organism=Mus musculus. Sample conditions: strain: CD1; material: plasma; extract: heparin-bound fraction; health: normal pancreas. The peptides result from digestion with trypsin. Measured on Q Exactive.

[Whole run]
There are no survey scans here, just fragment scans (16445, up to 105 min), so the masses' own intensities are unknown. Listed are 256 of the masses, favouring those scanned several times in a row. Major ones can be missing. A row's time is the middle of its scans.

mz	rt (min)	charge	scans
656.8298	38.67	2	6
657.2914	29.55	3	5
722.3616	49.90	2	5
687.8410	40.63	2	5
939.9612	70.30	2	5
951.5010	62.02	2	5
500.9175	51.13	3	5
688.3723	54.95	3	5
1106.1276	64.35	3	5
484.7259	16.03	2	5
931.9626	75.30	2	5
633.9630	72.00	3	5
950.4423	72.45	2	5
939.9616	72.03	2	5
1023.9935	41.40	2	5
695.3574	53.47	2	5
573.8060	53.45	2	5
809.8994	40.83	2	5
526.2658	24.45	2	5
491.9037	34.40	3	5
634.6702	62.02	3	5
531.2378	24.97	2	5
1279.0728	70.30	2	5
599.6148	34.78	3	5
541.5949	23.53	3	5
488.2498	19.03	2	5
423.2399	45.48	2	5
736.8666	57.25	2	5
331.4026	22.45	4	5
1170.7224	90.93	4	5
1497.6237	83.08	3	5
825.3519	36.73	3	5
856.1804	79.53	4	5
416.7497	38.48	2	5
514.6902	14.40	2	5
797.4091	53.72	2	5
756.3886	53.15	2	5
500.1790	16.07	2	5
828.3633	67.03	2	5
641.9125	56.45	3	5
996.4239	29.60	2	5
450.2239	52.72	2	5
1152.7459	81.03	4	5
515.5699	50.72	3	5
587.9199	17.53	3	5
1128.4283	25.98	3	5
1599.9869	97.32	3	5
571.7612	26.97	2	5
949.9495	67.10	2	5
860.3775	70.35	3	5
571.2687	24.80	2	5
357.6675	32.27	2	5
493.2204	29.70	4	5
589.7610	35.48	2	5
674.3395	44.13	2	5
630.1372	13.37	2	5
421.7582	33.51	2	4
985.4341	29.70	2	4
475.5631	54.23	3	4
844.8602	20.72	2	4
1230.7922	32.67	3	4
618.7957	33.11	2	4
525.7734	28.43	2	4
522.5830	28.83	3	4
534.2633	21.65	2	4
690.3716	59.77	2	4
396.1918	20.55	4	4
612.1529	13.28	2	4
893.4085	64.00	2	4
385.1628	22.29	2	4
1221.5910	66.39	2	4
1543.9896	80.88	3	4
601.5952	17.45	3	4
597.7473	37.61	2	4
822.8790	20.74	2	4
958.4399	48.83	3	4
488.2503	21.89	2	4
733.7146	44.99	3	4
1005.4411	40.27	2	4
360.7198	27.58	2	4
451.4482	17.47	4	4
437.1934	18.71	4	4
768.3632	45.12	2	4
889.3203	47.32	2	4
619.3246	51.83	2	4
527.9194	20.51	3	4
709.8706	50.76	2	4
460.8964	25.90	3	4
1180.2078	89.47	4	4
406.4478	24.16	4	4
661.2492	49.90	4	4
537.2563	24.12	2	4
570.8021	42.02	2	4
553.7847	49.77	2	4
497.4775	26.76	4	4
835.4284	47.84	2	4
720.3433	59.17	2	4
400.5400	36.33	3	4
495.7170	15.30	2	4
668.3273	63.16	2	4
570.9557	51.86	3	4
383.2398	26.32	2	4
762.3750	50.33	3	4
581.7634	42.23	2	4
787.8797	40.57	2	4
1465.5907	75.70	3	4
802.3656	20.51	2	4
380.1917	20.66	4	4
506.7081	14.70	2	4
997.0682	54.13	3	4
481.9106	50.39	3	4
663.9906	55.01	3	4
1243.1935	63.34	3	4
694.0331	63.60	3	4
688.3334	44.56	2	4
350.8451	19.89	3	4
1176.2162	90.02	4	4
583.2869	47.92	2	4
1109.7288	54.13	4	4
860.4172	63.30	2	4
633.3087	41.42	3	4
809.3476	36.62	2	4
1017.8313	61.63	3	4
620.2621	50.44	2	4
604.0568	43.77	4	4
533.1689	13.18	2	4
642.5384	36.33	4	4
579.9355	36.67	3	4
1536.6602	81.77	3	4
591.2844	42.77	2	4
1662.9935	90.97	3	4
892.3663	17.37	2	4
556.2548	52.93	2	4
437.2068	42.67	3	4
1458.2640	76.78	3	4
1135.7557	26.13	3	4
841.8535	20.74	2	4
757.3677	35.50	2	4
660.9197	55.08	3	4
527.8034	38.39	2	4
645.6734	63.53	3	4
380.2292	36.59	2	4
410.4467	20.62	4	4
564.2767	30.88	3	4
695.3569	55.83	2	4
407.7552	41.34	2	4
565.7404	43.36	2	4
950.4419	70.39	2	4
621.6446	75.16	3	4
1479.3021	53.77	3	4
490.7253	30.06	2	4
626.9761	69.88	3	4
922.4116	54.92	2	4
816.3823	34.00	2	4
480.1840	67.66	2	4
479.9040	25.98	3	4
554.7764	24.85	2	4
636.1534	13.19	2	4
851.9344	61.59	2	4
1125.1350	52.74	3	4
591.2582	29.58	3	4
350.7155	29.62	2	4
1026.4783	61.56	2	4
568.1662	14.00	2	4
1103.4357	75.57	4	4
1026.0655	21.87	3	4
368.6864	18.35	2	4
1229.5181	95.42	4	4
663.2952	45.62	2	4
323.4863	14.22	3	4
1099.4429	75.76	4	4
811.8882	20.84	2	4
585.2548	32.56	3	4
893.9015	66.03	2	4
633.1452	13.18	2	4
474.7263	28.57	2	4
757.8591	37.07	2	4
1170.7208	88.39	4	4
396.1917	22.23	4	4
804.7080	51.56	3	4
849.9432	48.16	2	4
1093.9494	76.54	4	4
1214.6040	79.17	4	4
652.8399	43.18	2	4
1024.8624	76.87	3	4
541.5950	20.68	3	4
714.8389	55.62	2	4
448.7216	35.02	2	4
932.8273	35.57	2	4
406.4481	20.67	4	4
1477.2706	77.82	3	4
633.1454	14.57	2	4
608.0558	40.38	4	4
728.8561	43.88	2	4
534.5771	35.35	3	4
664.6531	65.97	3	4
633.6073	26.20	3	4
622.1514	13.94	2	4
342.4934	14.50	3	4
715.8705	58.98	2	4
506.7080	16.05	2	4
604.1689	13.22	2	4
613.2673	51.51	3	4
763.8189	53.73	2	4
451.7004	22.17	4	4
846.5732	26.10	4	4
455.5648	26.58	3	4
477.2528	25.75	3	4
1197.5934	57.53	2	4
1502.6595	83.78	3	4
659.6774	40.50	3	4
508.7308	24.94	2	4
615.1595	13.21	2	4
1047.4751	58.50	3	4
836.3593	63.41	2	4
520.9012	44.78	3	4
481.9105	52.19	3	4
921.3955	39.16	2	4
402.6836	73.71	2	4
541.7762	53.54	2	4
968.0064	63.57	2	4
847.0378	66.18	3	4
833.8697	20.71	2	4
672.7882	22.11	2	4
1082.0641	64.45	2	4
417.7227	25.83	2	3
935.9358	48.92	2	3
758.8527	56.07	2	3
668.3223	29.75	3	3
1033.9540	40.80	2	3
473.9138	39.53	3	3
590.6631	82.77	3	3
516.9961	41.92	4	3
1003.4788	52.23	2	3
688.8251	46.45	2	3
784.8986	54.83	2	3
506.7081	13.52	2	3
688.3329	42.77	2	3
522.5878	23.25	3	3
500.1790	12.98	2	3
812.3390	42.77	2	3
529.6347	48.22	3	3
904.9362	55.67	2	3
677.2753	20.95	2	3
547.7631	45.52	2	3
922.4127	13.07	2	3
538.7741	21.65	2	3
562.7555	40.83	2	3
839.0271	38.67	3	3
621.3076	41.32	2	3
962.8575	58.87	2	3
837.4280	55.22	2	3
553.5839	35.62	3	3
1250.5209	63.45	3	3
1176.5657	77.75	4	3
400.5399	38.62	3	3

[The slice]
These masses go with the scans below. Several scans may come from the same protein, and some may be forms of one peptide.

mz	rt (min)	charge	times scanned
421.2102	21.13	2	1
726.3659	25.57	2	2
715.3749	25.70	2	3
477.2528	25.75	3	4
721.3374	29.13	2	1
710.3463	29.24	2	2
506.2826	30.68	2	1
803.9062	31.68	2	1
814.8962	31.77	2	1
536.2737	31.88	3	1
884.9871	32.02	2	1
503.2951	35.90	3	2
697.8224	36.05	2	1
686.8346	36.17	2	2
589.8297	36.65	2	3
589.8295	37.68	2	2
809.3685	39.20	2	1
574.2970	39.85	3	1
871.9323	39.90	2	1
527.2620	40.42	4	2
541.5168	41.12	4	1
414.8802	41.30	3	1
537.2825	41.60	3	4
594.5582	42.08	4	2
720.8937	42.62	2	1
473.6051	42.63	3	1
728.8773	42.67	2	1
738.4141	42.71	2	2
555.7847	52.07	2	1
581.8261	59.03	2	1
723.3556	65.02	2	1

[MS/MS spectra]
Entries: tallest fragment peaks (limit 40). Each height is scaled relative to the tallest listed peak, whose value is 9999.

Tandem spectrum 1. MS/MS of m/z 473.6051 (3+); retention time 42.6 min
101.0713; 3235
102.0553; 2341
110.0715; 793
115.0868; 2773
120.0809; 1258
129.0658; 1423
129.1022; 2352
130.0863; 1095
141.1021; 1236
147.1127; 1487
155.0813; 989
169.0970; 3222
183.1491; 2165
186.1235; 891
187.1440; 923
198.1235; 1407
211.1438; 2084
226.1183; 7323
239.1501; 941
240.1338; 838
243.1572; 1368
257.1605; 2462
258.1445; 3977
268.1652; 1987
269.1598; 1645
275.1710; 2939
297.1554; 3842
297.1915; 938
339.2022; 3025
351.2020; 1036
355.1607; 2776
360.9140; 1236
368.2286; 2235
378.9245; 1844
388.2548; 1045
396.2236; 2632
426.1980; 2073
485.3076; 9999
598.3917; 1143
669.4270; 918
What each peak is: 101.0713 -> a_2; 102.0553 -> imm. E; 129.0658 -> b_2; 129.1022 -> y_1-H2O; 130.0863 -> y_1-NH3; 141.1021 -> internal-PA-CO; 147.1127 -> y_1; 155.0813 -> internal-GP; 169.0970 -> internal-PA; 183.1491 -> internal-IP-CO; 198.1235 -> a_3; 211.1438 -> internal-IP; 226.1183 -> b_3; 243.1572 -> y_4(2+); 257.1605 -> y_2-H2O; 258.1445 -> y_2-NH3; 268.1652 -> internal-PAV; 269.1598 -> a_4; 275.1710 -> y_2; 297.1554 -> b_4; 339.2022 -> internal-PLQ; 355.1607 -> internal-PQE; 368.2286 -> a_5; 388.2548 -> y_3; 396.2236 -> b_5; 426.1980 -> internal-PQEA; 485.3076 -> y_4; 598.3917 -> y_5; 669.4270 -> y_6
Shortlist:
* AGPAVPQEAIPLQK: 0.99
From: Extracellular matrix protein 1 (Ecm1, Q61508)

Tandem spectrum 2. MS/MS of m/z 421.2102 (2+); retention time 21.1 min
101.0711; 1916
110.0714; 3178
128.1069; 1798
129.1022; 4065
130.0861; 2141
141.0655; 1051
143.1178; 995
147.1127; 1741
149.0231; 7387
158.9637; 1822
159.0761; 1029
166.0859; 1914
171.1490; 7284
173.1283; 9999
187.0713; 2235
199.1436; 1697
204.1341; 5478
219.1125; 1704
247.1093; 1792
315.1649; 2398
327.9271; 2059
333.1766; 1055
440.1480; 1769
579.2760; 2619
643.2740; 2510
What each peak is: 129.1022 -> y_1-H2O; 130.0861 -> y_1-NH3; 147.1127 -> y_1; 171.1490 -> a_2; 199.1436 -> b_2; 204.1341 -> y_2; 315.1649 -> y_3-H2O; 333.1766 -> y_3; 440.1480 -> internal-M[Oxidation]YE; 579.2760 -> y_5-CH4SO; 643.2740 -> y_5
Shortlist:
* VVM[Oxidation]YEGK: 0.85
From: Thrombospondin-1 (Thbs1, P35441)

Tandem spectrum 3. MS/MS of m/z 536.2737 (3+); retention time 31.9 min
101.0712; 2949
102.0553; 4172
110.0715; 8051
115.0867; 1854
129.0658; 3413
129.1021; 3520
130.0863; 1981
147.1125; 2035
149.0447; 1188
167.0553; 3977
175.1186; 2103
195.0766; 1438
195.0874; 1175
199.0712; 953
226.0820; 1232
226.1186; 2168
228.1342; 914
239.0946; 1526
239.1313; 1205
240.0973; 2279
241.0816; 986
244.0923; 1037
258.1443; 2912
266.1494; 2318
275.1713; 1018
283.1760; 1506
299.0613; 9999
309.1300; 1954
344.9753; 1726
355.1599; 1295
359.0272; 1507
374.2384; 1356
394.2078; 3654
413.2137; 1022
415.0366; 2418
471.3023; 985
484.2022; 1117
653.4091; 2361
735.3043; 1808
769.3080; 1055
What each peak is: 101.0712 -> imm. Q; 102.0553 -> a_1; 129.1021 -> y_1-H2O; 130.0863 -> y_1-NH3; 147.1125 -> y_1; 226.0820 -> b_2-H2O; 244.0923 -> b_2; 258.1443 -> y_2-NH3; 275.1713 -> y_2; 374.2384 -> y_3
Shortlist:
* ENPPAQPQEEIVQK: 0.90
From: a variant or close relative of Extracellular matrix protein 1 (Ecm1, Q61508)

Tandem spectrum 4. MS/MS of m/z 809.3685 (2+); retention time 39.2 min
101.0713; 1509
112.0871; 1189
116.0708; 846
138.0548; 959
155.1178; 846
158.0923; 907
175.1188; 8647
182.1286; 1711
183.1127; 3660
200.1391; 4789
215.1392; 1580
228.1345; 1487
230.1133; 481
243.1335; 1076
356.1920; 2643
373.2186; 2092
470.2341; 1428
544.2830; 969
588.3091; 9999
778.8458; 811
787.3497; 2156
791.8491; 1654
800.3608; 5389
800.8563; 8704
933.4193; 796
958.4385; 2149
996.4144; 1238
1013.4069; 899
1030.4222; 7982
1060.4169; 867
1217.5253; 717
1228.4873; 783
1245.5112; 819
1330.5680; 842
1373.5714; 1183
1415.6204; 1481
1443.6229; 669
What each peak is: -
Shortlist: not identified

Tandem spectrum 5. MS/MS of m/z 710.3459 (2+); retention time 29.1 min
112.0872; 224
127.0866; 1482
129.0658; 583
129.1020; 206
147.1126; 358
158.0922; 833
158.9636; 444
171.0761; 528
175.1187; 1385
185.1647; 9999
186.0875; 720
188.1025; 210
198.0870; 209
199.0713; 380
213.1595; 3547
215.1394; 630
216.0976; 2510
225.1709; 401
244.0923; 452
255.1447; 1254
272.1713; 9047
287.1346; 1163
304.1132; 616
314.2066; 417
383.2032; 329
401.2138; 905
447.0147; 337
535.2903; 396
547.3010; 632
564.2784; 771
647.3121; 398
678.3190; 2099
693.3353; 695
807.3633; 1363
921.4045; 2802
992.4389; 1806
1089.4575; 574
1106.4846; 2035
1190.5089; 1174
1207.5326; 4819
What each peak is: 112.0872 -> imm. R-NH3; 158.0922 -> y_1-NH3; 175.1187 -> y_1; 185.1647 -> a_2; 186.0875 -> internal-NA; 188.1025 -> internal-TN-CO; 198.0870 -> internal-TN-H2O; 213.1595 -> b_2; 215.1394 -> internal-IT; 216.0976 -> internal-TN; 244.0923 -> internal-NE; 255.1447 -> y_2-NH3; 272.1713 -> y_2; 287.1346 -> internal-TNA; 314.2066 -> b_3; 383.2032 -> y_3-H2O; 401.2138 -> y_3; 564.2784 -> y_4; 678.3190 -> y_5; 807.3633 -> y_6; 921.4045 -> y_7; 992.4389 -> y_8; 1089.4575 -> y_9-NH3; 1106.4846 -> y_9; 1190.5089 -> y_10-NH3; 1207.5326 -> y_10
Shortlist:
* VITNANENYEPR: 0.99
From: Complement C1q subcomponent subunit B (C1qb, P14106)

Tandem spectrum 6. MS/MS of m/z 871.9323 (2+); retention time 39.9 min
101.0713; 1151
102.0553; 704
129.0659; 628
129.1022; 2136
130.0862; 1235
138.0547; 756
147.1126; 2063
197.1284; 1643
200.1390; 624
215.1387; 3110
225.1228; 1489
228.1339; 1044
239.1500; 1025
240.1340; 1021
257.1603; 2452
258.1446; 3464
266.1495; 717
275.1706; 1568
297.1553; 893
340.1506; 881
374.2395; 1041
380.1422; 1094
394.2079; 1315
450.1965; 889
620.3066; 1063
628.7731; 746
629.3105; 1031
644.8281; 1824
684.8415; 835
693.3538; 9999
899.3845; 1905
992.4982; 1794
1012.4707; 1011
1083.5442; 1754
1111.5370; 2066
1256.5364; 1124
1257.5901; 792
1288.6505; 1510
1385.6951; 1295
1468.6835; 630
What each peak is: 101.0713 -> imm. Q; 102.0553 -> a_1; 129.1022 -> y_1-H2O; 130.0862 -> y_1-NH3; 147.1126 -> y_1; 200.1390 -> internal-VQ-CO; 215.1387 -> a_2; 225.1228 -> b_2-H2O; 228.1339 -> internal-VQ; 257.1603 -> y_2-H2O; 258.1446 -> y_2-NH3; 266.1495 -> internal-PPA; 275.1706 -> y_2; 297.1553 -> internal-PAQ; 340.1506 -> b_3-H2O; 374.2395 -> y_3; 394.2079 -> internal-PPAQ; 644.8281 -> y_11(2+); 684.8415 -> y_12-NH3(2+); 693.3538 -> y_12(2+); 992.4982 -> y_8; 1256.5364 -> b_11; 1288.6505 -> y_11; 1385.6951 -> y_12; 1468.6835 -> b_13
Shortlist:
* EIDPPAQPQEEIVQK, carrying a sodium ion in place of a proton (+21.982 Da) at an undetermined site: 0.90
From: Extracellular matrix protein 1 (Ecm1, Q61508)

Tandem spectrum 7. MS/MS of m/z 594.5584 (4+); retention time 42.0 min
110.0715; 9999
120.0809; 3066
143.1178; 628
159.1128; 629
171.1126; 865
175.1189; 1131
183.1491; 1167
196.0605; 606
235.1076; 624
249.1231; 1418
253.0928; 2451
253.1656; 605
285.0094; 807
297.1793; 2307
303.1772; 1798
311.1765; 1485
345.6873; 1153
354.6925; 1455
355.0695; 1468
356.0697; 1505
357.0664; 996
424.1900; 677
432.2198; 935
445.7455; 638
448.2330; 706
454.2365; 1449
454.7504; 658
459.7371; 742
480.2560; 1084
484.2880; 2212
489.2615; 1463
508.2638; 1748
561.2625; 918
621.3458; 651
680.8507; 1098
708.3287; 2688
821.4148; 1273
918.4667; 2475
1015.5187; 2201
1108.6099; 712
What each peak is: 110.0715 -> imm. H; 120.0809 -> imm. F; 175.1189 -> y_1; 253.0928 -> internal-DH; 253.1656 -> b_2-NH3; 303.1772 -> y_2; 311.1765 -> b_5(2+); 345.6873 -> b_6-H2O(2+); 354.6925 -> b_6(2+); 432.2198 -> y_3; 445.7455 -> b_8-H2O(2+); 454.2365 -> b_12(3+); 454.7504 -> b_8(2+); 459.7371 -> y_7(2+); 484.2880 -> b_4; 489.2615 -> b_9-H2O(2+); 508.2638 -> y_8(2+); 561.2625 -> y_4; 621.3458 -> b_5; 680.8507 -> b_12(2+); 708.3287 -> y_5; 821.4148 -> y_6; 918.4667 -> y_7; 1015.5187 -> y_8; 1108.6099 -> b_10
Shortlist:
* LRVDHSVTSLHDPPLFEEQR: 0.99
From: Extracellular matrix protein 1 (Ecm1, Q61508)

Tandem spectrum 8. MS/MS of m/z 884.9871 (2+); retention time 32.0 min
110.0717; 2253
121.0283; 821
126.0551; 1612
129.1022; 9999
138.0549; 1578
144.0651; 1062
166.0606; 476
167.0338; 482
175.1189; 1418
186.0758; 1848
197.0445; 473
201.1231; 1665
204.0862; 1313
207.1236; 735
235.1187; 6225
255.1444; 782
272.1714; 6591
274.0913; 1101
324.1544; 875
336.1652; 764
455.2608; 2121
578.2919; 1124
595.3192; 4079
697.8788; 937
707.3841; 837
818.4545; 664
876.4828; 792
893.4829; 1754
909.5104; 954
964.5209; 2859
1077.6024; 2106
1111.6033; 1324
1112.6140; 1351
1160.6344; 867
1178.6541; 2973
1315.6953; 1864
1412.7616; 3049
What each peak is: 110.0717 -> imm. H; 175.1189 -> y_1; 201.1231 -> a_2; 207.1236 -> internal-PH-CO; 235.1187 -> internal-PH; 255.1444 -> y_2-NH3; 272.1714 -> y_2; 324.1544 -> internal-PPE; 336.1652 -> internal-PHT; 578.2919 -> y_5-NH3; 595.3192 -> y_5; 697.8788 -> y_13-H2O(2+); 818.4545 -> y_7-H2O; 893.4829 -> y_8; 964.5209 -> y_9; 1077.6024 -> y_10; 1160.6344 -> y_11-H2O; 1178.6541 -> y_11; 1412.7616 -> y_13
Shortlist:
* EVKPHTLAGQLPPEPR: 0.99
From: Extracellular matrix protein 1 (Ecm1, Q61508)

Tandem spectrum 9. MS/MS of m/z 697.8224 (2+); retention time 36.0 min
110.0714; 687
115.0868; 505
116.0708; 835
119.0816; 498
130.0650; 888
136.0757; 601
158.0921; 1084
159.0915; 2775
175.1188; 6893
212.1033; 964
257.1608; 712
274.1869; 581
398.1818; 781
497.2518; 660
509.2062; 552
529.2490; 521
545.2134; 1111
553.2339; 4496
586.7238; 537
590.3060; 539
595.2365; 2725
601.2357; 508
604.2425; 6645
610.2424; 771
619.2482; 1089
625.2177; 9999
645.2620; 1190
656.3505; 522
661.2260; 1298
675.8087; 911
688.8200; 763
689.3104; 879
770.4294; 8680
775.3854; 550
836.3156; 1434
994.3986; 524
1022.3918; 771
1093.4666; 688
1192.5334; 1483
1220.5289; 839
What each peak is: 158.0921 -> y_1-NH3; 159.0915 -> imm. W; 175.1188 -> y_1; 212.1033 -> internal-PN; 257.1608 -> y_2-NH3; 274.1869 -> y_2; 398.1818 -> internal-PNW; 497.2518 -> internal-PNWV; 625.2177 -> b_6; 656.3505 -> y_5-NH3; 688.8200 -> prec-H2O(2+); 689.3104 -> prec-NH3(2+); 770.4294 -> y_6; 836.3156 -> b_8; 994.3986 -> a_9; 1022.3918 -> b_9; 1192.5334 -> a_11; 1220.5289 -> b_11
Shortlist:
* GTSQNDPNWVVR plus a sodium ion in place of a proton (+21.982 Da), site not determined: 0.30
From: Thrombospondin-1 (Thbs1, P35441), if the peptide is right

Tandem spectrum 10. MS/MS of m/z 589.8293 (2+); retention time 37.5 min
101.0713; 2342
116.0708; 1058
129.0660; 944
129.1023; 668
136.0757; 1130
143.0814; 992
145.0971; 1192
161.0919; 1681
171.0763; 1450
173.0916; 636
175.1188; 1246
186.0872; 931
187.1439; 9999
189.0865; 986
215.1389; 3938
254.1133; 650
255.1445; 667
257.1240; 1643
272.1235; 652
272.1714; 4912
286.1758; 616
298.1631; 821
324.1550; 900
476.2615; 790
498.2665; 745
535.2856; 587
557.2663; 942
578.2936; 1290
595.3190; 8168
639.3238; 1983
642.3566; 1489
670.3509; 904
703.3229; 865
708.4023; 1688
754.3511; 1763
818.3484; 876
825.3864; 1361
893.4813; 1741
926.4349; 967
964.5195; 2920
Against scan 8, the neutral mass is about 590.32 Da lighter. Recurring here: scan 8's y_1, y_2, y_5, y_8 and y_9.
What each peak is: 101.0713 -> imm. Q; 129.0660 -> internal-AG; 175.1188 -> y_1; 186.0872 -> internal-GQ; 187.1439 -> a_2; 215.1389 -> b_2; 255.1445 -> y_2-NH3; 257.1240 -> internal-AGQ; 272.1714 -> y_2; 286.1758 -> b_3; 298.1631 -> y_5(2+); 324.1550 -> internal-PPE; 498.2665 -> y_4; 578.2936 -> y_5-NH3; 595.3190 -> y_5; 708.4023 -> y_6; 893.4813 -> y_8; 964.5195 -> y_9
Shortlist:
* TLAGQLPPEPR: 0.99
From: Extracellular matrix protein 1 (Ecm1, Q61508)

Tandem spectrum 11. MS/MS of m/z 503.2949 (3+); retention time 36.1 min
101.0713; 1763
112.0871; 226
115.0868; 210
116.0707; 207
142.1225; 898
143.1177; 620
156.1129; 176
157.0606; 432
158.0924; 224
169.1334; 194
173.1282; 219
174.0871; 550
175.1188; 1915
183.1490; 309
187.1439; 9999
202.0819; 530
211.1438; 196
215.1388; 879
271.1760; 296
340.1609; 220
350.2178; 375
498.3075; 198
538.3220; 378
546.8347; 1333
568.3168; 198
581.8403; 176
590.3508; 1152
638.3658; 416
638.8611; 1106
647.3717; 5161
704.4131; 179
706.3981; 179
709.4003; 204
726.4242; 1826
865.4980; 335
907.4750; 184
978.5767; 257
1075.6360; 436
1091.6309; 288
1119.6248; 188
What each peak is: 101.0713 -> imm. Q; 112.0871 -> imm. R-NH3; 158.0924 -> y_1-NH3; 174.0871 -> internal-NS-CO; 175.1188 -> y_1; 183.1490 -> internal-PL-CO; 187.1439 -> a_2; 202.0819 -> internal-NS; 211.1438 -> internal-PL; 215.1388 -> b_2; 271.1760 -> y_2-NH3; 340.1609 -> internal-PNQ; 498.3075 -> y_8(2+); 538.3220 -> y_9-NH3(2+); 546.8347 -> y_9(2+); 581.8403 -> y_10-NH3(2+); 590.3508 -> y_10(2+); 638.3658 -> y_11-H2O(2+); 638.8611 -> y_11-NH3(2+); 647.3717 -> y_11(2+); 706.3981 -> internal-PLRPNQ; 709.4003 -> y_6-NH3; 726.4242 -> y_6; 865.4980 -> y_7-NH3; 978.5767 -> y_8-NH3; 1075.6360 -> y_9-NH3
Shortlist:
* TINSPLRPNQVIR: 0.99
From: Complement C1q subcomponent subunit B (C1qb, P14106)

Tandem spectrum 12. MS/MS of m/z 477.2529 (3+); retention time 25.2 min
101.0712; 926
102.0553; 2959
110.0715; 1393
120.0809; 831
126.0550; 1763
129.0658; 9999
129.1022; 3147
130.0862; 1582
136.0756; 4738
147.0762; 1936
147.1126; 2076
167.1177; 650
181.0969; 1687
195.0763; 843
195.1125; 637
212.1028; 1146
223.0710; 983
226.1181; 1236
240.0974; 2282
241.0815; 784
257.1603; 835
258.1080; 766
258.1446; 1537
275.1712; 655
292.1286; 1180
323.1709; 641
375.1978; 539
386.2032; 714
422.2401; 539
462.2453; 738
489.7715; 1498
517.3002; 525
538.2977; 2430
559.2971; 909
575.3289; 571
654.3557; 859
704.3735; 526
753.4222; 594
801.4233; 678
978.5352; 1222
What each peak is: 101.0712 -> imm. Q; 102.0553 -> a_1; 110.0715 -> imm. H; 129.1022 -> y_1-H2O; 130.0862 -> y_1-NH3; 147.1126 -> y_1; 240.0974 -> b_2-H2O; 241.0815 -> b_2-NH3; 257.1603 -> y_2-H2O; 258.1080 -> b_2; 258.1446 -> y_2-NH3; 275.1712 -> y_2; 323.1709 -> internal-QPP; 386.2032 -> y_3-H2O; 422.2401 -> internal-PPQV; 462.2453 -> internal-PQVH; 489.7715 -> y_8(2+); 517.3002 -> y_4; 538.2977 -> y_9(2+); 559.2971 -> internal-PPQVH; 575.3289 -> internal-PQVHI; 654.3557 -> y_5; 704.3735 -> internal-PQVHIE; 753.4222 -> y_6; 978.5352 -> y_8
Shortlist:
* EQPPPQVHIEQK: 0.99
From: Extracellular matrix protein 1 (Ecm1, Q61508)

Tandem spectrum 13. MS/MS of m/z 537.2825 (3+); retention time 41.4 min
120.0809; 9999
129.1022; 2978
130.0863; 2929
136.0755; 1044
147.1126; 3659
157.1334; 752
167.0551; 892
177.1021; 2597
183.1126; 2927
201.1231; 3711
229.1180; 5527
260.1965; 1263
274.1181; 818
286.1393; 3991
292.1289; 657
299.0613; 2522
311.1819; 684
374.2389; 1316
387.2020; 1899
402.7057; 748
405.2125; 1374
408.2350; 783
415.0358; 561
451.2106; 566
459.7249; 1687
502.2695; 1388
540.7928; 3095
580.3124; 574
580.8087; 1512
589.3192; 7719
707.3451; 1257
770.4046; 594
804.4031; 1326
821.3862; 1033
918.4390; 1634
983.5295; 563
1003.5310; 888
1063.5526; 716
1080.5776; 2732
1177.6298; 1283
What each peak is: 120.0809 -> imm. F; 129.1022 -> y_1-H2O; 130.0863 -> y_1-NH3; 147.1126 -> y_1; 201.1231 -> a_2; 229.1180 -> b_2; 260.1965 -> y_2; 286.1393 -> b_3; 311.1819 -> internal-PGR; 374.2389 -> y_3; 408.2350 -> internal-PPGR; 540.7928 -> y_10(2+); 580.3124 -> y_11-H2O(2+); 580.8087 -> y_11-NH3(2+); 589.3192 -> y_11(2+); 770.4046 -> y_7; 983.5295 -> y_9; 1063.5526 -> y_10-NH3; 1080.5776 -> y_10; 1177.6298 -> y_11
Shortlist:
* LDGFPPGRPSPDNLK: 0.99
From: Extracellular matrix protein 1 (Ecm1, Q61508)

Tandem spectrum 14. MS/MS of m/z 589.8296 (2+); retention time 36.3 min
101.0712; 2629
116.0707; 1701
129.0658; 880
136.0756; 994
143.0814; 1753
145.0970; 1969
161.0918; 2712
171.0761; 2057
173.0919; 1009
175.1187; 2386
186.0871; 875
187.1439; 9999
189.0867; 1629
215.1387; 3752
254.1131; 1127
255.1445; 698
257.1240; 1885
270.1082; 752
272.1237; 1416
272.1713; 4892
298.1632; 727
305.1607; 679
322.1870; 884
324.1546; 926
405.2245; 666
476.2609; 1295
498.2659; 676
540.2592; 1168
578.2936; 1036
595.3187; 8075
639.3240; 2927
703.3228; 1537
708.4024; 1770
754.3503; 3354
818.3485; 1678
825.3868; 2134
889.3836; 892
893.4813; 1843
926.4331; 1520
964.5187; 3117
The same precursor as scan 10. The peaks in common include that scan's y_1, y_2, y_4, y_5, y_5(2+), y_6, y_8 and y_9.
What each peak is: 101.0712 -> imm. Q; 129.0658 -> internal-AG; 175.1187 -> y_1; 186.0871 -> internal-GQ; 187.1439 -> a_2; 215.1387 -> b_2; 255.1445 -> y_2-NH3; 257.1240 -> internal-AGQ; 272.1713 -> y_2; 298.1632 -> y_5(2+); 324.1546 -> internal-PPE; 498.2659 -> y_4; 578.2936 -> y_5-NH3; 595.3187 -> y_5; 708.4024 -> y_6; 893.4813 -> y_8; 964.5187 -> y_9
Shortlist:
* TLAGQLPPEPR: 0.99
From: Extracellular matrix protein 1 (Ecm1, Q61508)

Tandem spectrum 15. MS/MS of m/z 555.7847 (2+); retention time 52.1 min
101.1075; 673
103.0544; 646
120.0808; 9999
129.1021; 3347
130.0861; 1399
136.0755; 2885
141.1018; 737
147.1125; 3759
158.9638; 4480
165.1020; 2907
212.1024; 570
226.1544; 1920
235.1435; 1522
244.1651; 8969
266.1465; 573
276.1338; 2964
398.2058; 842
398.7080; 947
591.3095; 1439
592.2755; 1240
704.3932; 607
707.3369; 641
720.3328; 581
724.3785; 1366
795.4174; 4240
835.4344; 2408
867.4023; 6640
What each peak is: 101.1075 -> imm. K; 120.0808 -> imm. F; 129.1021 -> y_1-H2O; 130.0861 -> y_1-NH3; 147.1125 -> y_1; 226.1544 -> y_2-H2O; 244.1651 -> y_2; 276.1338 -> b_2; 591.3095 -> y_5; 704.3932 -> y_6; 835.4344 -> y_7; 867.4023 -> b_7
Shortlist:
* FQMIPLDPK, carrying a sodium ion in place of a proton (+21.982 Da) at an undetermined site: 0.90
From: Thrombospondin-1 (Thbs1, P35441)

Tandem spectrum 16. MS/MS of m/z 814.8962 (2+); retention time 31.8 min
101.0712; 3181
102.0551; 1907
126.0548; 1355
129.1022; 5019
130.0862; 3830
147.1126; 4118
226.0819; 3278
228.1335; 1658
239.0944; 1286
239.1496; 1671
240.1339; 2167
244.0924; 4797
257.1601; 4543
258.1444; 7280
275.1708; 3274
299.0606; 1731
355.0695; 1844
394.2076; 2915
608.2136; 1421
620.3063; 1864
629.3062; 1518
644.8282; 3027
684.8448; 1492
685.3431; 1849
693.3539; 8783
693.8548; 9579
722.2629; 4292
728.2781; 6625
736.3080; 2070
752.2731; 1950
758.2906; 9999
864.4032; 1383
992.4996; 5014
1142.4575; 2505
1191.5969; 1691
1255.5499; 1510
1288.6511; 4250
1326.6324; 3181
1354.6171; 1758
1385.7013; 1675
Against scan 3, this peptide measures about 21.98 Da heavier. The peaks in common include scan 3's b_2, y_1 and y_2.
What each peak is: 101.0712 -> imm. Q; 102.0551 -> a_1; 129.1022 -> y_1-H2O; 130.0862 -> y_1-NH3; 147.1126 -> y_1; 226.0819 -> b_2-H2O; 228.1335 -> internal-VQ; 244.0924 -> b_2; 257.1601 -> y_2-H2O; 258.1444 -> y_2-NH3; 275.1708 -> y_2; 394.2076 -> internal-PPAQ; 644.8282 -> y_11(2+); 684.8448 -> y_12-NH3(2+); 685.3431 -> y_12-NH3(2+) iso1; 693.3539 -> y_12(2+); 693.8548 -> y_12(2+) iso1; 992.4996 -> y_8; 1191.5969 -> y_10; 1255.5499 -> b_11; 1288.6511 -> y_11; 1326.6324 -> a_12; 1354.6171 -> b_12; 1385.7013 -> y_12
Shortlist:
* ENPPAQPQEEIVQK with a sodium ion in place of a proton (+21.982 Da) (unlocalised): 0.90
From: a variant or close relative of Extracellular matrix protein 1 (Ecm1, Q61508)

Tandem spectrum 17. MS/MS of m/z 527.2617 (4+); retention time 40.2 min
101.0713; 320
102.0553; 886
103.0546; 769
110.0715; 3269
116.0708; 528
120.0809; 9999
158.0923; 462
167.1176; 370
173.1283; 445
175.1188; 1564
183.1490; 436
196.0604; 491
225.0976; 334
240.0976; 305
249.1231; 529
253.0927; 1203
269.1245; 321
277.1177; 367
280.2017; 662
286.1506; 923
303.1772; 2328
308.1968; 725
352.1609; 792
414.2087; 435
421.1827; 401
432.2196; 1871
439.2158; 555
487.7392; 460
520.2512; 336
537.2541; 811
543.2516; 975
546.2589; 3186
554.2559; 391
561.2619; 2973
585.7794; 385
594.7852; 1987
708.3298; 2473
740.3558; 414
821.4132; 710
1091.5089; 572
Relative to scan 7, the neutral mass is about 269.19 Da lighter. Shared peaks include that scan's y_1, y_2, y_3, y_4, y_5 and y_6. Moved by the same mass, divided by the ion's charge: that scan's b_5 to 352.1609 (b_3 here), b_12(2+) to 546.2589 (b_10(2+) here).
What each peak is: 101.0713 -> imm. Q; 102.0553 -> imm. E; 110.0715 -> imm. H; 120.0809 -> imm. F; 158.0923 -> y_1-NH3; 175.1188 -> y_1; 225.0976 -> internal-HS; 249.1231 -> internal-FE-CO; 253.0927 -> internal-DH; 277.1177 -> internal-FE; 286.1506 -> y_2-NH3; 303.1772 -> y_2; 308.1968 -> internal-PPL; 352.1609 -> b_3; 414.2087 -> y_3-H2O; 421.1827 -> b_4-H2O; 432.2196 -> y_3; 520.2512 -> b_5-H2O; 537.2541 -> b_10-H2O(2+); 543.2516 -> y_4-H2O; 546.2589 -> b_10(2+); 561.2619 -> y_4; 585.7794 -> b_11-H2O(2+); 594.7852 -> b_11(2+); 708.3298 -> y_5; 821.4132 -> y_6; 1091.5089 -> b_10
Shortlist:
* VDHSVTSLHDPPLFEEQR: 0.99
From: Extracellular matrix protein 1 (Ecm1, Q61508)

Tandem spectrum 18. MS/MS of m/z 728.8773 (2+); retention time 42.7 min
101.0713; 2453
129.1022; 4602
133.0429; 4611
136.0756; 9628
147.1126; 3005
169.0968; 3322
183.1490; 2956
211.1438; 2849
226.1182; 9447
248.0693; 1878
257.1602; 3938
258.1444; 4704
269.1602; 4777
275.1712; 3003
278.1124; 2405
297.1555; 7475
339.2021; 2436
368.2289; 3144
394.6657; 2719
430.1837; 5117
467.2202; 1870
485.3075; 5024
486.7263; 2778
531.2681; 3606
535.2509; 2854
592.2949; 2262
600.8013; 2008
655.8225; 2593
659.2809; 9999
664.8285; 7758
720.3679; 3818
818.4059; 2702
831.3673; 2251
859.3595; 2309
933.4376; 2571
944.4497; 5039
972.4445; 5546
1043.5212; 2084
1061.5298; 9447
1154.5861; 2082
Relative to scan 1, this peptide measures about 37.95 Da heavier. Recurring here: that scan's b_3, b_4, y_1, y_2 and y_4.
What each peak is: 101.0713 -> a_2; 129.1022 -> y_1-H2O; 147.1126 -> y_1; 226.1182 -> b_3; 257.1602 -> y_2-H2O; 258.1444 -> y_2-NH3; 269.1602 -> a_4; 275.1712 -> y_2; 297.1555 -> b_4; 339.2021 -> internal-PLQ; 485.3075 -> y_4; 531.2681 -> y_9(2+); 720.3679 -> prec-NH3(2+); 818.4059 -> y_7-H2O; 831.3673 -> a_9; 859.3595 -> b_9; 944.4497 -> a_10; 972.4445 -> b_10; 1043.5212 -> y_9-H2O; 1061.5298 -> y_9
Shortlist:
* AGPAVPQEAIPLQK with a calcium ion in place of two protons (+37.947 Da); the site is not settled: 0.90
From: Extracellular matrix protein 1 (Ecm1, Q61508)

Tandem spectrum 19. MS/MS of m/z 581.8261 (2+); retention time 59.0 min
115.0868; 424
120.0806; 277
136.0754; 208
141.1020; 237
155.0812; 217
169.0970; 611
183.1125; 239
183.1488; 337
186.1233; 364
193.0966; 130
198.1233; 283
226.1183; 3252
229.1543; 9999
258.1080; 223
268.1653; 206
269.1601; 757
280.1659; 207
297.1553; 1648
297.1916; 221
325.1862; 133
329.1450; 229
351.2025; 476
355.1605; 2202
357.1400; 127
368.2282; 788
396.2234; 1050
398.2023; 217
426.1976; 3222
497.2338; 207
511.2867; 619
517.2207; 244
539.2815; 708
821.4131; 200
Compared with scan 1, this peptide measures about 256.16 Da lighter. Shared peaks include that scan's b_3, b_4 and b_5. Shifted by that mass: that scan's y_4 to 229.1543 (y_2 here).
What each peak is: 141.1020 -> internal-PA-CO; 155.0812 -> internal-GP; 169.0970 -> internal-PA; 198.1233 -> a_3; 226.1183 -> b_3; 229.1543 -> y_2; 258.1080 -> internal-QE; 268.1653 -> internal-PAV; 269.1601 -> a_4; 297.1553 -> b_4; 325.1862 -> internal-VPQ; 329.1450 -> internal-QEA; 355.1605 -> internal-PQE; 368.2282 -> a_5; 396.2234 -> b_5; 426.1976 -> internal-PQEA; 539.2815 -> internal-PQEAI; 821.4131 -> b_9
Shortlist:
* AGPAVPQEAIPL: 0.70
From: Extracellular matrix protein 1 (Ecm1, Q61508), if the peptide is right

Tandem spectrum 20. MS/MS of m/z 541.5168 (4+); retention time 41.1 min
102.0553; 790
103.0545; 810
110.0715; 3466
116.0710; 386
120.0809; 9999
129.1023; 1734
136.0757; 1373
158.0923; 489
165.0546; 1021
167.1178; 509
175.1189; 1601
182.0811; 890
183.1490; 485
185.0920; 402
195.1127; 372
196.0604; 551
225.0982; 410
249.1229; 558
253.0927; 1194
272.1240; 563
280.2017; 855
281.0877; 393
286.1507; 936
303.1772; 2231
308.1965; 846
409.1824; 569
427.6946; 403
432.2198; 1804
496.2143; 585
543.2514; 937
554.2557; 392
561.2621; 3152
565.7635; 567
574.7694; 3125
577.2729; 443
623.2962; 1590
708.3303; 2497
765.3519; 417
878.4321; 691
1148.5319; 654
Relative to scan 17, the neutral mass is about 57.02 Da heavier. The peaks in common include scan 17's y_1, y_2, y_3, y_4 and y_5. Shifted by that mass, divided by the ion's charge: that scan's b_3 to 409.1824, b_10 to 1148.5319, b_10(2+) to 574.7694, b_11(2+) to 623.2962.
What each peak is: 102.0553 -> imm. E; 110.0715 -> imm. H; 120.0809 -> imm. F; 129.1023 -> a_1; 158.0923 -> y_1-NH3; 167.1178 -> internal-PP-CO; 175.1189 -> y_1; 195.1127 -> internal-PP; 225.0982 -> internal-HS; 253.0927 -> internal-DH; 272.1240 -> b_2; 286.1507 -> y_2-NH3; 303.1772 -> y_2; 308.1965 -> internal-PPL; 409.1824 -> b_3; 432.2198 -> y_3; 496.2143 -> b_4; 543.2514 -> y_4-H2O; 561.2621 -> y_4; 565.7635 -> b_10-H2O(2+); 574.7694 -> b_10(2+); 577.2729 -> b_5-H2O; 623.2962 -> b_11(2+); 708.3303 -> y_5; 765.3519 -> b_7-H2O; 878.4321 -> b_8-H2O; 1148.5319 -> b_10
Shortlist:
* [Carbamidomethyl]-VDHSVTSLHDPPLFEEQR: 0.70
From: Extracellular matrix protein 1 (Ecm1, Q61508), if the peptide is right

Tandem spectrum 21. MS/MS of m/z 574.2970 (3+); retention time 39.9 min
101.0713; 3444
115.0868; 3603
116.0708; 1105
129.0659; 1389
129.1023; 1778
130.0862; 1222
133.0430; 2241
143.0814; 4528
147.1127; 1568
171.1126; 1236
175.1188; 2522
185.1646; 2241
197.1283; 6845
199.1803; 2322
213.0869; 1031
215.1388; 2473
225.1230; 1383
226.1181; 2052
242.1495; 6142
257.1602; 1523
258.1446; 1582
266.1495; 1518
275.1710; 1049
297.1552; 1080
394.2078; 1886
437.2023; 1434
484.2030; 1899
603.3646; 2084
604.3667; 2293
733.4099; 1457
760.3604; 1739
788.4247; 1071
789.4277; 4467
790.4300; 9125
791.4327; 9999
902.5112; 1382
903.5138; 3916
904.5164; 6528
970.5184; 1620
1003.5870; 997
Relative to scan 6, this peptide measures about 21.98 Da lighter. Recurring here: that scan's y_1 and y_2. Shifted by that mass: scan 6's y_8 to 970.5184.
What each peak is: 101.0713 -> imm. Q; 129.1023 -> y_1-H2O; 130.0862 -> y_1-NH3; 147.1127 -> y_1; 215.1388 -> a_2; 225.1230 -> b_2-H2O; 257.1602 -> y_2-H2O; 258.1446 -> y_2-NH3; 275.1710 -> y_2; 437.2023 -> b_4-H2O; 970.5184 -> y_8
Shortlist:
* EIDPPAQPQEEIVQK: 0.60
From: Extracellular matrix protein 1 (Ecm1, Q61508), if the peptide is right

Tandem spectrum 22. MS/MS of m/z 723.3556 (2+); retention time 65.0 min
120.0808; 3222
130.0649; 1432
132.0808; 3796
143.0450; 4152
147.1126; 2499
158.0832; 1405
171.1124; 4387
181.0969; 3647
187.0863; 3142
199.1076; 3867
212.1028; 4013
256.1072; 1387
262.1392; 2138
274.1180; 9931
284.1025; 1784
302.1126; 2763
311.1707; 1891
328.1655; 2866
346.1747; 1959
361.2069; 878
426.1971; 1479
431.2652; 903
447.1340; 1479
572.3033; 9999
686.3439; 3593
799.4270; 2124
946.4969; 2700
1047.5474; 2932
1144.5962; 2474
What each peak is: 120.0808 -> imm. F; 147.1126 -> y_1; 171.1124 -> internal-PT-CO; 181.0969 -> internal-PT-H2O; 199.1076 -> internal-PT; 212.1028 -> internal-NP; 262.1392 -> y_2; 274.1180 -> a_2; 284.1025 -> b_2-H2O; 302.1126 -> b_2; 311.1707 -> internal-PNV; 328.1655 -> internal-PTF-H2O; 346.1747 -> internal-PTF; 361.2069 -> y_3; 426.1971 -> internal-PNVD; 572.3033 -> y_5; 686.3439 -> y_6; 799.4270 -> y_7; 946.4969 -> y_8; 1047.5474 -> y_9; 1144.5962 -> y_10
Shortlist:
* DWPTFLNPNVDK: 0.99
From: Extracellular matrix protein 1 (Ecm1, Q61508)

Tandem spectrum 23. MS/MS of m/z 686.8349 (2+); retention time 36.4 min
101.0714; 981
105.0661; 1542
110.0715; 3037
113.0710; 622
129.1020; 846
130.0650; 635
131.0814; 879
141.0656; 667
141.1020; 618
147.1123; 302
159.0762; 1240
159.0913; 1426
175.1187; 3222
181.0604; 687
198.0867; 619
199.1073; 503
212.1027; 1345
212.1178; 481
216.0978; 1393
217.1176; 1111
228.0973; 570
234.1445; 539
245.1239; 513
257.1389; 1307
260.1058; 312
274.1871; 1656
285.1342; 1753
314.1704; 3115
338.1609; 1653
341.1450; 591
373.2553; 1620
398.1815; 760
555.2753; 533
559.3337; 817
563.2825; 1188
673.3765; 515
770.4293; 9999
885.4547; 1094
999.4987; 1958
What each peak is: 101.0714 -> imm. Q; 131.0814 -> a_2; 141.0656 -> b_2-H2O; 159.0762 -> b_2; 159.0913 -> imm. W; 175.1187 -> y_1; 198.0867 -> internal-SQ-H2O; 212.1027 -> internal-PN; 216.0978 -> internal-SQ; 228.0973 -> b_3-H2O; 274.1871 -> y_2; 373.2553 -> y_3; 398.1815 -> internal-PNW; 555.2753 -> y_9-H2O(2+); 559.3337 -> y_4; 673.3765 -> y_5; 770.4293 -> y_6; 885.4547 -> y_7; 999.4987 -> y_8
Shortlist:
* GTSQNDPNWVVR: 0.99
From: Thrombospondin-1 (Thbs1, P35441)

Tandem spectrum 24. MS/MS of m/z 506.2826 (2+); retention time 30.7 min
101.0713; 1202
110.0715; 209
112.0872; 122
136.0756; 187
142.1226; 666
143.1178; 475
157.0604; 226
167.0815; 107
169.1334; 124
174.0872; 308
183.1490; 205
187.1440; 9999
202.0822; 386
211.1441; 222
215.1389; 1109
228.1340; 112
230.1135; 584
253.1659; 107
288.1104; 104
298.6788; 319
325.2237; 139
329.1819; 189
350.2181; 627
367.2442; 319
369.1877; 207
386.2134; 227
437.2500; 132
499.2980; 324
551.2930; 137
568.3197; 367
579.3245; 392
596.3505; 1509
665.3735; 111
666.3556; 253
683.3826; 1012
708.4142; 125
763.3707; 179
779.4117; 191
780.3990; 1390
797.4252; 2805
Compared with scan 11, this peptide measures about 496.31 Da lighter. Shared peaks include scan 11's b_2. Moved by the same mass, divided by the ion's charge: scan 11's y_6 to 230.1135 (y_2 here), y_9(2+) to 298.6788 (y_5(2+) here).
What each peak is: 112.0872 -> imm. R-NH3; 174.0872 -> internal-NS-CO; 183.1490 -> internal-PL-CO; 187.1440 -> a_2; 202.0822 -> internal-NS; 211.1441 -> internal-PL; 215.1389 -> b_2; 228.1340 -> internal-IN; 230.1135 -> y_2; 298.6788 -> y_5(2+); 329.1819 -> b_3; 367.2442 -> internal-PLR; 369.1877 -> y_3-NH3; 386.2134 -> y_3; 499.2980 -> y_4; 579.3245 -> y_5-NH3; 596.3505 -> y_5; 665.3735 -> y_6-H2O; 666.3556 -> y_6-NH3; 683.3826 -> y_6; 779.4117 -> y_7-H2O; 780.3990 -> y_7-NH3; 797.4252 -> y_7
Shortlist:
* TINSPLRPN: 0.99
From: Complement C1q subcomponent subunit B (C1qb, P14106)

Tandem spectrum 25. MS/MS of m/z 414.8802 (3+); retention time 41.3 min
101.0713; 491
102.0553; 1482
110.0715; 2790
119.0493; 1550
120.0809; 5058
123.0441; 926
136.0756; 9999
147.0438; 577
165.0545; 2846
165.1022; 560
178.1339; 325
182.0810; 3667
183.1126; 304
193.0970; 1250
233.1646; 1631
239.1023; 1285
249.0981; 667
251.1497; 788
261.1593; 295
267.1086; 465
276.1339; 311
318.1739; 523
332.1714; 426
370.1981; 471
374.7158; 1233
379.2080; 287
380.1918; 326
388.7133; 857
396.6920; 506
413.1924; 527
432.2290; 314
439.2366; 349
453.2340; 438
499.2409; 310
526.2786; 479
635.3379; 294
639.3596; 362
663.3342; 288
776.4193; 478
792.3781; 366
What each peak is: 101.0713 -> imm. Q; 102.0553 -> imm. E; 110.0715 -> imm. H; 120.0809 -> imm. F; 136.0756 -> imm. Y; 182.0810 -> y_1; 233.1646 -> a_2; 239.1023 -> y_2; 249.0981 -> internal-HE-H2O; 251.1497 -> internal-HL; 261.1593 -> b_2; 267.1086 -> internal-HE; 276.1339 -> internal-FQ; 379.2080 -> internal-QHL; 380.1918 -> internal-LHE; 388.7133 -> b_6(2+); 413.1924 -> internal-FQH; 453.2340 -> b_7(2+); 526.2786 -> b_4; 639.3596 -> b_5; 776.4193 -> b_6
Shortlist:
* LFQHLHEVGY: 0.99
From: Extracellular matrix protein 1 (Ecm1, Q61508)

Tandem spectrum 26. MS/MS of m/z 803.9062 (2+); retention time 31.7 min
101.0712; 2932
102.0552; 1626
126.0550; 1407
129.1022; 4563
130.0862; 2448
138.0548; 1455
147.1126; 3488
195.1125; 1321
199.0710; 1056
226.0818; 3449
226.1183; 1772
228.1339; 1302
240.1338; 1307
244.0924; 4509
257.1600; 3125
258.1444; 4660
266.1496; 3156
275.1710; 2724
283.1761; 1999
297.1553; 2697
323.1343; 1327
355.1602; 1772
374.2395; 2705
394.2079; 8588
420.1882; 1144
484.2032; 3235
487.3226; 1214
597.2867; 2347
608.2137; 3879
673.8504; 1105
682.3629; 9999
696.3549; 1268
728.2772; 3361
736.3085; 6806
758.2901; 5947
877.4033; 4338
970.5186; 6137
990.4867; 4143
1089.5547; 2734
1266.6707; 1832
Same neutral mass as scan 3, in a different charge state and at about the same time. Shared peaks include scan 3's b_2, y_1, y_2 and y_3.
What each peak is: 101.0712 -> imm. Q; 102.0552 -> a_1; 129.1022 -> y_1-H2O; 130.0862 -> y_1-NH3; 147.1126 -> y_1; 226.0818 -> b_2-H2O; 244.0924 -> b_2; 257.1600 -> y_2-H2O; 258.1444 -> y_2-NH3; 266.1496 -> internal-PPA; 275.1710 -> y_2; 297.1553 -> internal-PAQ; 323.1343 -> b_3-H2O; 355.1602 -> internal-PQE; 374.2395 -> y_3; 394.2079 -> internal-PPAQ; 420.1882 -> b_4-H2O; 484.2032 -> internal-PQEE; 487.3226 -> y_4; 597.2867 -> internal-PQEEI; 673.8504 -> y_12-NH3(2+); 682.3629 -> y_12(2+); 696.3549 -> internal-PQEEIV; 970.5186 -> y_8; 1266.6707 -> y_11
Shortlist:
* ENPPAQPQEEIVQK: 0.99
From: a variant or close relative of Extracellular matrix protein 1 (Ecm1, Q61508)

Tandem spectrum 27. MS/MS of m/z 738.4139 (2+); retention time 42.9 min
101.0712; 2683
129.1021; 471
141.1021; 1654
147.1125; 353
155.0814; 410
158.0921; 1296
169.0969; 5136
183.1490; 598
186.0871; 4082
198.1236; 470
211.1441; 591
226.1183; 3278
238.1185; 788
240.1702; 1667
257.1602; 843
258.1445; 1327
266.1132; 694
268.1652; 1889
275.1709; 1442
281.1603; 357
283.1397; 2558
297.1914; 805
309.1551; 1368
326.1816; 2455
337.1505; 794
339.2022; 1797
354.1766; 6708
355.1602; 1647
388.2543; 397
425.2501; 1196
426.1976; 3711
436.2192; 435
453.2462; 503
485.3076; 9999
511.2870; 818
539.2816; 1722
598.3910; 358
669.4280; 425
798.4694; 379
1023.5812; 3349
Relative to scan 1, the neutral mass is about 57.02 Da heavier. The peaks in common include that scan's y_1, y_2, y_3, y_4, y_5 and y_6. Moved by the same mass: that scan's b_2 to 186.0871, b_3 to 283.1397, b_4 to 354.1766, b_5 to 453.2462.
What each peak is: 101.0712 -> a_1; 129.1021 -> y_1-H2O; 141.1021 -> internal-PA-CO; 147.1125 -> y_1; 155.0814 -> internal-GP; 158.0921 -> a_2; 169.0969 -> internal-PA; 183.1490 -> internal-IP-CO; 186.0871 -> b_2; 198.1236 -> internal-PQ-CO; 211.1441 -> internal-IP; 226.1183 -> internal-PQ; 257.1602 -> y_2-H2O; 258.1445 -> y_2-NH3; 268.1652 -> internal-PAV; 275.1709 -> y_2; 283.1397 -> b_3; 326.1816 -> a_4; 337.1505 -> internal-PQE-H2O; 339.2022 -> internal-PLQ; 354.1766 -> b_4; 355.1602 -> internal-PQE; 388.2543 -> y_3; 425.2501 -> a_5; 426.1976 -> internal-PQEA; 453.2462 -> b_5; 485.3076 -> y_4; 539.2816 -> internal-PQEAI; 598.3910 -> y_5; 669.4280 -> y_6; 798.4694 -> y_7; 1023.5812 -> y_9
Shortlist:
* [Carbamidomethyl]-AGPAVPQEAIPLQK: 0.70
From: Extracellular matrix protein 1 (Ecm1, Q61508), if the peptide is right

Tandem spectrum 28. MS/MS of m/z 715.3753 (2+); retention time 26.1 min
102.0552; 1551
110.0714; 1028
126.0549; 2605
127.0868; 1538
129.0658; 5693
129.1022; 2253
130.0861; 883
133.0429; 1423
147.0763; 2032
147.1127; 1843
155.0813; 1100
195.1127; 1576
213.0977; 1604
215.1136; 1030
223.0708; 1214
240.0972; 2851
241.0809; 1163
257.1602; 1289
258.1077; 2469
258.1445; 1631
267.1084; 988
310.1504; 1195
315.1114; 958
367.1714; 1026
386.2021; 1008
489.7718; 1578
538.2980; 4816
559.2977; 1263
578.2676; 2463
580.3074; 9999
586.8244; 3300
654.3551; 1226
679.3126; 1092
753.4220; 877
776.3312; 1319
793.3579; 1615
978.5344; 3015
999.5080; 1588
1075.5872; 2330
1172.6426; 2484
The same neutral mass as scan 12, in a different charge state. The peaks in common include scan 12's b_2, y_1, y_5, y_6, y_8, y_8(2+) and y_9(2+).
What each peak is: 102.0552 -> a_1; 110.0714 -> imm. H; 129.1022 -> y_1-H2O; 130.0861 -> y_1-NH3; 147.1127 -> y_1; 195.1127 -> internal-PP; 240.0972 -> b_2-H2O; 241.0809 -> b_2-NH3; 257.1602 -> y_2-H2O; 258.1077 -> b_2; 258.1445 -> y_2-NH3; 386.2021 -> y_3-H2O; 489.7718 -> y_8(2+); 538.2980 -> y_9(2+); 559.2977 -> internal-PPQVH; 586.8244 -> y_10(2+); 654.3551 -> y_5; 753.4220 -> y_6; 978.5344 -> y_8; 1075.5872 -> y_9; 1172.6426 -> y_10
Shortlist:
* EQPPPQVHIEQK: 0.99
From: Extracellular matrix protein 1 (Ecm1, Q61508)

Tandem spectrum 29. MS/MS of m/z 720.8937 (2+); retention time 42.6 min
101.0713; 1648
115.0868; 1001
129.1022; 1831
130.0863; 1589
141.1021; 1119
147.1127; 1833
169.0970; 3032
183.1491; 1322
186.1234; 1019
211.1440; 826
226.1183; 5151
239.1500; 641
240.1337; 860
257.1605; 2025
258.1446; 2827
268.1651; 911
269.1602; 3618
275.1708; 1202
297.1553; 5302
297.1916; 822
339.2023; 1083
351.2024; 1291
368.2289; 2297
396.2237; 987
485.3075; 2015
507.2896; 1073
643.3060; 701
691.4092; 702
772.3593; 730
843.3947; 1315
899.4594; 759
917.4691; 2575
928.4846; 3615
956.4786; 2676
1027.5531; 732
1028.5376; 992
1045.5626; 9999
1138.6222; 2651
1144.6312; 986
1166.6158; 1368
Compared with scan 1, this peptide measures about 21.98 Da heavier. Recurring here: scan 1's b_3, b_4, b_5, y_1, y_2 and y_4.
What each peak is: 101.0713 -> a_2; 129.1022 -> y_1-H2O; 130.0863 -> y_1-NH3; 141.1021 -> internal-PA-CO; 147.1127 -> y_1; 169.0970 -> internal-PA; 183.1491 -> internal-IP-CO; 211.1440 -> internal-IP; 226.1183 -> b_3; 257.1605 -> y_2-H2O; 258.1446 -> y_2-NH3; 268.1651 -> internal-PAV; 269.1602 -> a_4; 275.1708 -> y_2; 297.1553 -> b_4; 339.2023 -> internal-PLQ; 368.2289 -> a_5; 396.2237 -> b_5; 485.3075 -> y_4; 772.3593 -> b_8; 843.3947 -> b_9; 928.4846 -> a_10; 956.4786 -> b_10; 1027.5531 -> y_9-H2O; 1028.5376 -> y_9-NH3; 1045.5626 -> y_9; 1138.6222 -> a_12; 1144.6312 -> y_10; 1166.6158 -> b_12
Shortlist:
* AGPAVPQEAIPLQK and a sodium ion in place of a proton (+21.982 Da), position not fixed by the fragments: 0.90
From: Extracellular matrix protein 1 (Ecm1, Q61508)

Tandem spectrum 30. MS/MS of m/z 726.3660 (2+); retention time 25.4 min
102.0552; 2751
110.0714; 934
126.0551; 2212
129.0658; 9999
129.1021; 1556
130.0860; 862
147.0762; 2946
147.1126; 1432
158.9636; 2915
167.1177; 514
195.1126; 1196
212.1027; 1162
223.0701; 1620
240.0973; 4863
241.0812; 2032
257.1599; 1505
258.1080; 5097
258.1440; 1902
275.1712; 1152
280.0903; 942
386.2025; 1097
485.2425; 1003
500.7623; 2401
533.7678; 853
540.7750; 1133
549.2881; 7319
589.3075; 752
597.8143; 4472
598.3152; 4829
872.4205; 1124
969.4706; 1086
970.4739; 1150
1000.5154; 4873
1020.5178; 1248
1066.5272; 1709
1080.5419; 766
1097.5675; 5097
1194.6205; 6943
What each peak is: 102.0552 -> a_1; 110.0714 -> imm. H; 129.1021 -> y_1-H2O; 130.0860 -> y_1-NH3; 147.1126 -> y_1; 167.1177 -> internal-PP-CO; 195.1126 -> internal-PP; 240.0973 -> b_2-H2O; 241.0812 -> b_2-NH3; 257.1599 -> y_2-H2O; 258.1080 -> b_2; 258.1440 -> y_2-NH3; 275.1712 -> y_2; 280.0903 -> internal-E[Cation:Na]Q; 500.7623 -> y_8(2+); 540.7750 -> y_9-NH3(2+); 549.2881 -> y_9(2+); 597.8143 -> y_10(2+); 598.3152 -> y_10(2+) iso1; 1000.5154 -> y_8; 1080.5419 -> y_9-NH3; 1097.5675 -> y_9; 1194.6205 -> y_10
Shortlist:
* EQPPPQVHIEQK with a sodium ion in place of a proton (+21.982 Da); the site is not settled: 0.40
From: Extracellular matrix protein 1 (Ecm1, Q61508), if the peptide is right

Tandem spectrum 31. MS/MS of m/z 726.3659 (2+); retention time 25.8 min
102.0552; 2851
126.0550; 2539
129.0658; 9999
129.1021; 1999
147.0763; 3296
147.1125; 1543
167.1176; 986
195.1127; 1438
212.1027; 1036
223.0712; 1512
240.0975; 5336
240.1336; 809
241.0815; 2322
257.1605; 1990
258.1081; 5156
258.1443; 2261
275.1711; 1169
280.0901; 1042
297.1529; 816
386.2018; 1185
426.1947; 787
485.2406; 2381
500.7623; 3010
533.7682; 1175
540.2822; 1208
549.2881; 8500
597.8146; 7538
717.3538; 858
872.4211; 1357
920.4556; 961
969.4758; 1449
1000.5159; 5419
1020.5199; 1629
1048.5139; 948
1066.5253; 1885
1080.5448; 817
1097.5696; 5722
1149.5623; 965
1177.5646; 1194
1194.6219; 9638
Compared with scan 12, this peptide measures about 21.98 Da heavier. Recurring here: that scan's b_2, y_1 and y_2. Shifted by that mass, divided by the ion's charge: scan 12's y_8 to 1000.5159, y_8(2+) to 500.7623, y_9(2+) to 549.2881.
What each peak is: 102.0552 -> a_1; 129.1021 -> y_1-H2O; 147.1125 -> y_1; 167.1176 -> internal-PP-CO; 195.1127 -> internal-PP; 240.0975 -> b_2-H2O; 241.0815 -> b_2-NH3; 257.1605 -> y_2-H2O; 258.1081 -> b_2; 258.1443 -> y_2-NH3; 275.1711 -> y_2; 280.0901 -> internal-E[Cation:Na]Q; 426.1947 -> y_3; 500.7623 -> y_8(2+); 540.2822 -> y_9-H2O(2+); 549.2881 -> y_9(2+); 597.8146 -> y_10(2+); 717.3538 -> prec-H2O(2+); 1000.5159 -> y_8; 1080.5448 -> y_9-NH3; 1097.5696 -> y_9; 1149.5623 -> a_10; 1177.5646 -> b_10; 1194.6219 -> y_10
Shortlist:
* EQPPPQVHIEQK plus a sodium ion in place of a proton (+21.982 Da), site not determined: 0.90
From: Extracellular matrix protein 1 (Ecm1, Q61508)

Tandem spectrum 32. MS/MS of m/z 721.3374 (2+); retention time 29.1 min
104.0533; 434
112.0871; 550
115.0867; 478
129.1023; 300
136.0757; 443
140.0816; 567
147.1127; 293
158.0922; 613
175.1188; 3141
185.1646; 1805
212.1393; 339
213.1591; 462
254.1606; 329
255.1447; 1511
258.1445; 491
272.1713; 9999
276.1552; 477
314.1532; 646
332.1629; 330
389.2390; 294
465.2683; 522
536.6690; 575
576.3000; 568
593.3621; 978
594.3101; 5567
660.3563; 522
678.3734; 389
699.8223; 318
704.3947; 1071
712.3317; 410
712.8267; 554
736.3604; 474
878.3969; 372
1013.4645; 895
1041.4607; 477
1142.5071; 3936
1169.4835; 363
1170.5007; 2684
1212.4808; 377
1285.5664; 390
What each peak is: 112.0871 -> imm. R-NH3; 136.0757 -> imm. Y; 158.0922 -> y_1-NH3; 175.1188 -> y_1; 185.1646 -> a_2; 213.1591 -> b_2; 254.1606 -> y_2-H2O; 255.1447 -> y_2-NH3; 272.1713 -> y_2; 712.3317 -> prec-H2O(2+); 712.8267 -> prec-NH3(2+); 878.3969 -> b_8; 1013.4645 -> a_9; 1041.4607 -> b_9; 1142.5071 -> a_10; 1170.5007 -> b_10; 1212.4808 -> y_10-NH3
Shortlist:
* VITNANENYEPR with a sodium ion in place of a proton (+21.982 Da) (unlocalised): 0.40
From: Complement C1q subcomponent subunit B (C1qb, P14106), if the peptide is right

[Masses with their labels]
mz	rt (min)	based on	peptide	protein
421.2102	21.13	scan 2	VVM[Oxidation]YEGK	Thbs1
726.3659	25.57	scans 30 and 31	EQPPPQVHIEQK plus a sodium ion in place of a proton (+21.982 Da), site not determined	Ecm1
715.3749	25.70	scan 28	EQPPPQVHIEQK	Ecm1
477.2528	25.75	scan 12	EQPPPQVHIEQK	Ecm1
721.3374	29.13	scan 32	VITNANENYEPR plus a sodium ion in place of a proton (+21.982 Da), site not determined (only a guess)	C1qb, if the peptide is right
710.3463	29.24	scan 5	VITNANENYEPR	C1qb
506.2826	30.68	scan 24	TINSPLRPN	C1qb
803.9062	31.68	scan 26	ENPPAQPQEEIVQK	a variant or close relative of Ecm1
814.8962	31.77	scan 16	ENPPAQPQEEIVQK with a sodium ion in place of a proton (+21.982 Da); the site is not settled	a variant or close relative of Ecm1
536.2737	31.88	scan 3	ENPPAQPQEEIVQK	a variant or close relative of Ecm1
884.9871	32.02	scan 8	EVKPHTLAGQLPPEPR	Ecm1
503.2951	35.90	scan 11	TINSPLRPNQVIR	C1qb
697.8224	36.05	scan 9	GTSQNDPNWVVR with a sodium ion in place of a proton (+21.982 Da) (unlocalised) (only a guess)	Thbs1, if the peptide is right
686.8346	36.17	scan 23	GTSQNDPNWVVR	Thbs1
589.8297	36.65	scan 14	TLAGQLPPEPR	Ecm1
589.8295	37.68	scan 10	TLAGQLPPEPR	Ecm1
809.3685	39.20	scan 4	not assigned	-
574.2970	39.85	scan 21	EIDPPAQPQEEIVQK (uncertain)	Ecm1, if the peptide is right
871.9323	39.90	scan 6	EIDPPAQPQEEIVQK with a sodium ion in place of a proton (+21.982 Da); the site is not settled	Ecm1
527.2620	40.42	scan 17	VDHSVTSLHDPPLFEEQR	Ecm1
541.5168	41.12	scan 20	[Carbamidomethyl]-VDHSVTSLHDPPLFEEQR (uncertain)	Ecm1, if the peptide is right
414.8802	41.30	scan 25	LFQHLHEVGY	Ecm1
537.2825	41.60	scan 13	LDGFPPGRPSPDNLK	Ecm1
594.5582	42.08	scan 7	LRVDHSVTSLHDPPLFEEQR	Ecm1
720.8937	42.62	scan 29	AGPAVPQEAIPLQK plus a sodium ion in place of a proton (+21.982 Da), site not determined	Ecm1
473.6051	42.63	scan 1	AGPAVPQEAIPLQK	Ecm1
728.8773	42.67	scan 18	AGPAVPQEAIPLQK + a calcium ion in place of two protons (+37.947 Da) (site open)	Ecm1
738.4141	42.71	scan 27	[Carbamidomethyl]-AGPAVPQEAIPLQK (uncertain)	Ecm1, if the peptide is right
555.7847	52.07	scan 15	FQMIPLDPK with a sodium ion in place of a proton (+21.982 Da) (unlocalised)	Thbs1
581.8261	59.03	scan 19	AGPAVPQEAIPL (uncertain)	Ecm1, if the peptide is right
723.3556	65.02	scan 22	DWPTFLNPNVDK	Ecm1

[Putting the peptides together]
- Scans 1, 3, 6, 7, 8, 10, 12, 13, 14, 16, 17, 18, 22, 25, 26, 28, 29 and 31: 11 peptides of Extracellular matrix protein 1 (Ecm1, Q61508) or of its close relatives. Scans 19, 20, 21, 27 and 30 may belong here too.
- Scans 2, 15 and 23: 3 peptides of Thrombospondin-1 (Thbs1, P35441). These scans cover residues 960-980 and 1123-1129 of its 1170 residues. Scan 9 may belong here too.
- Scans 5, 11 and 24: 3 peptides of Complement C1q subcomponent subunit B (C1qb, P14106). These scans cover residues 127-139 and 143-154 of its 253 residues. Scan 32 may belong here too.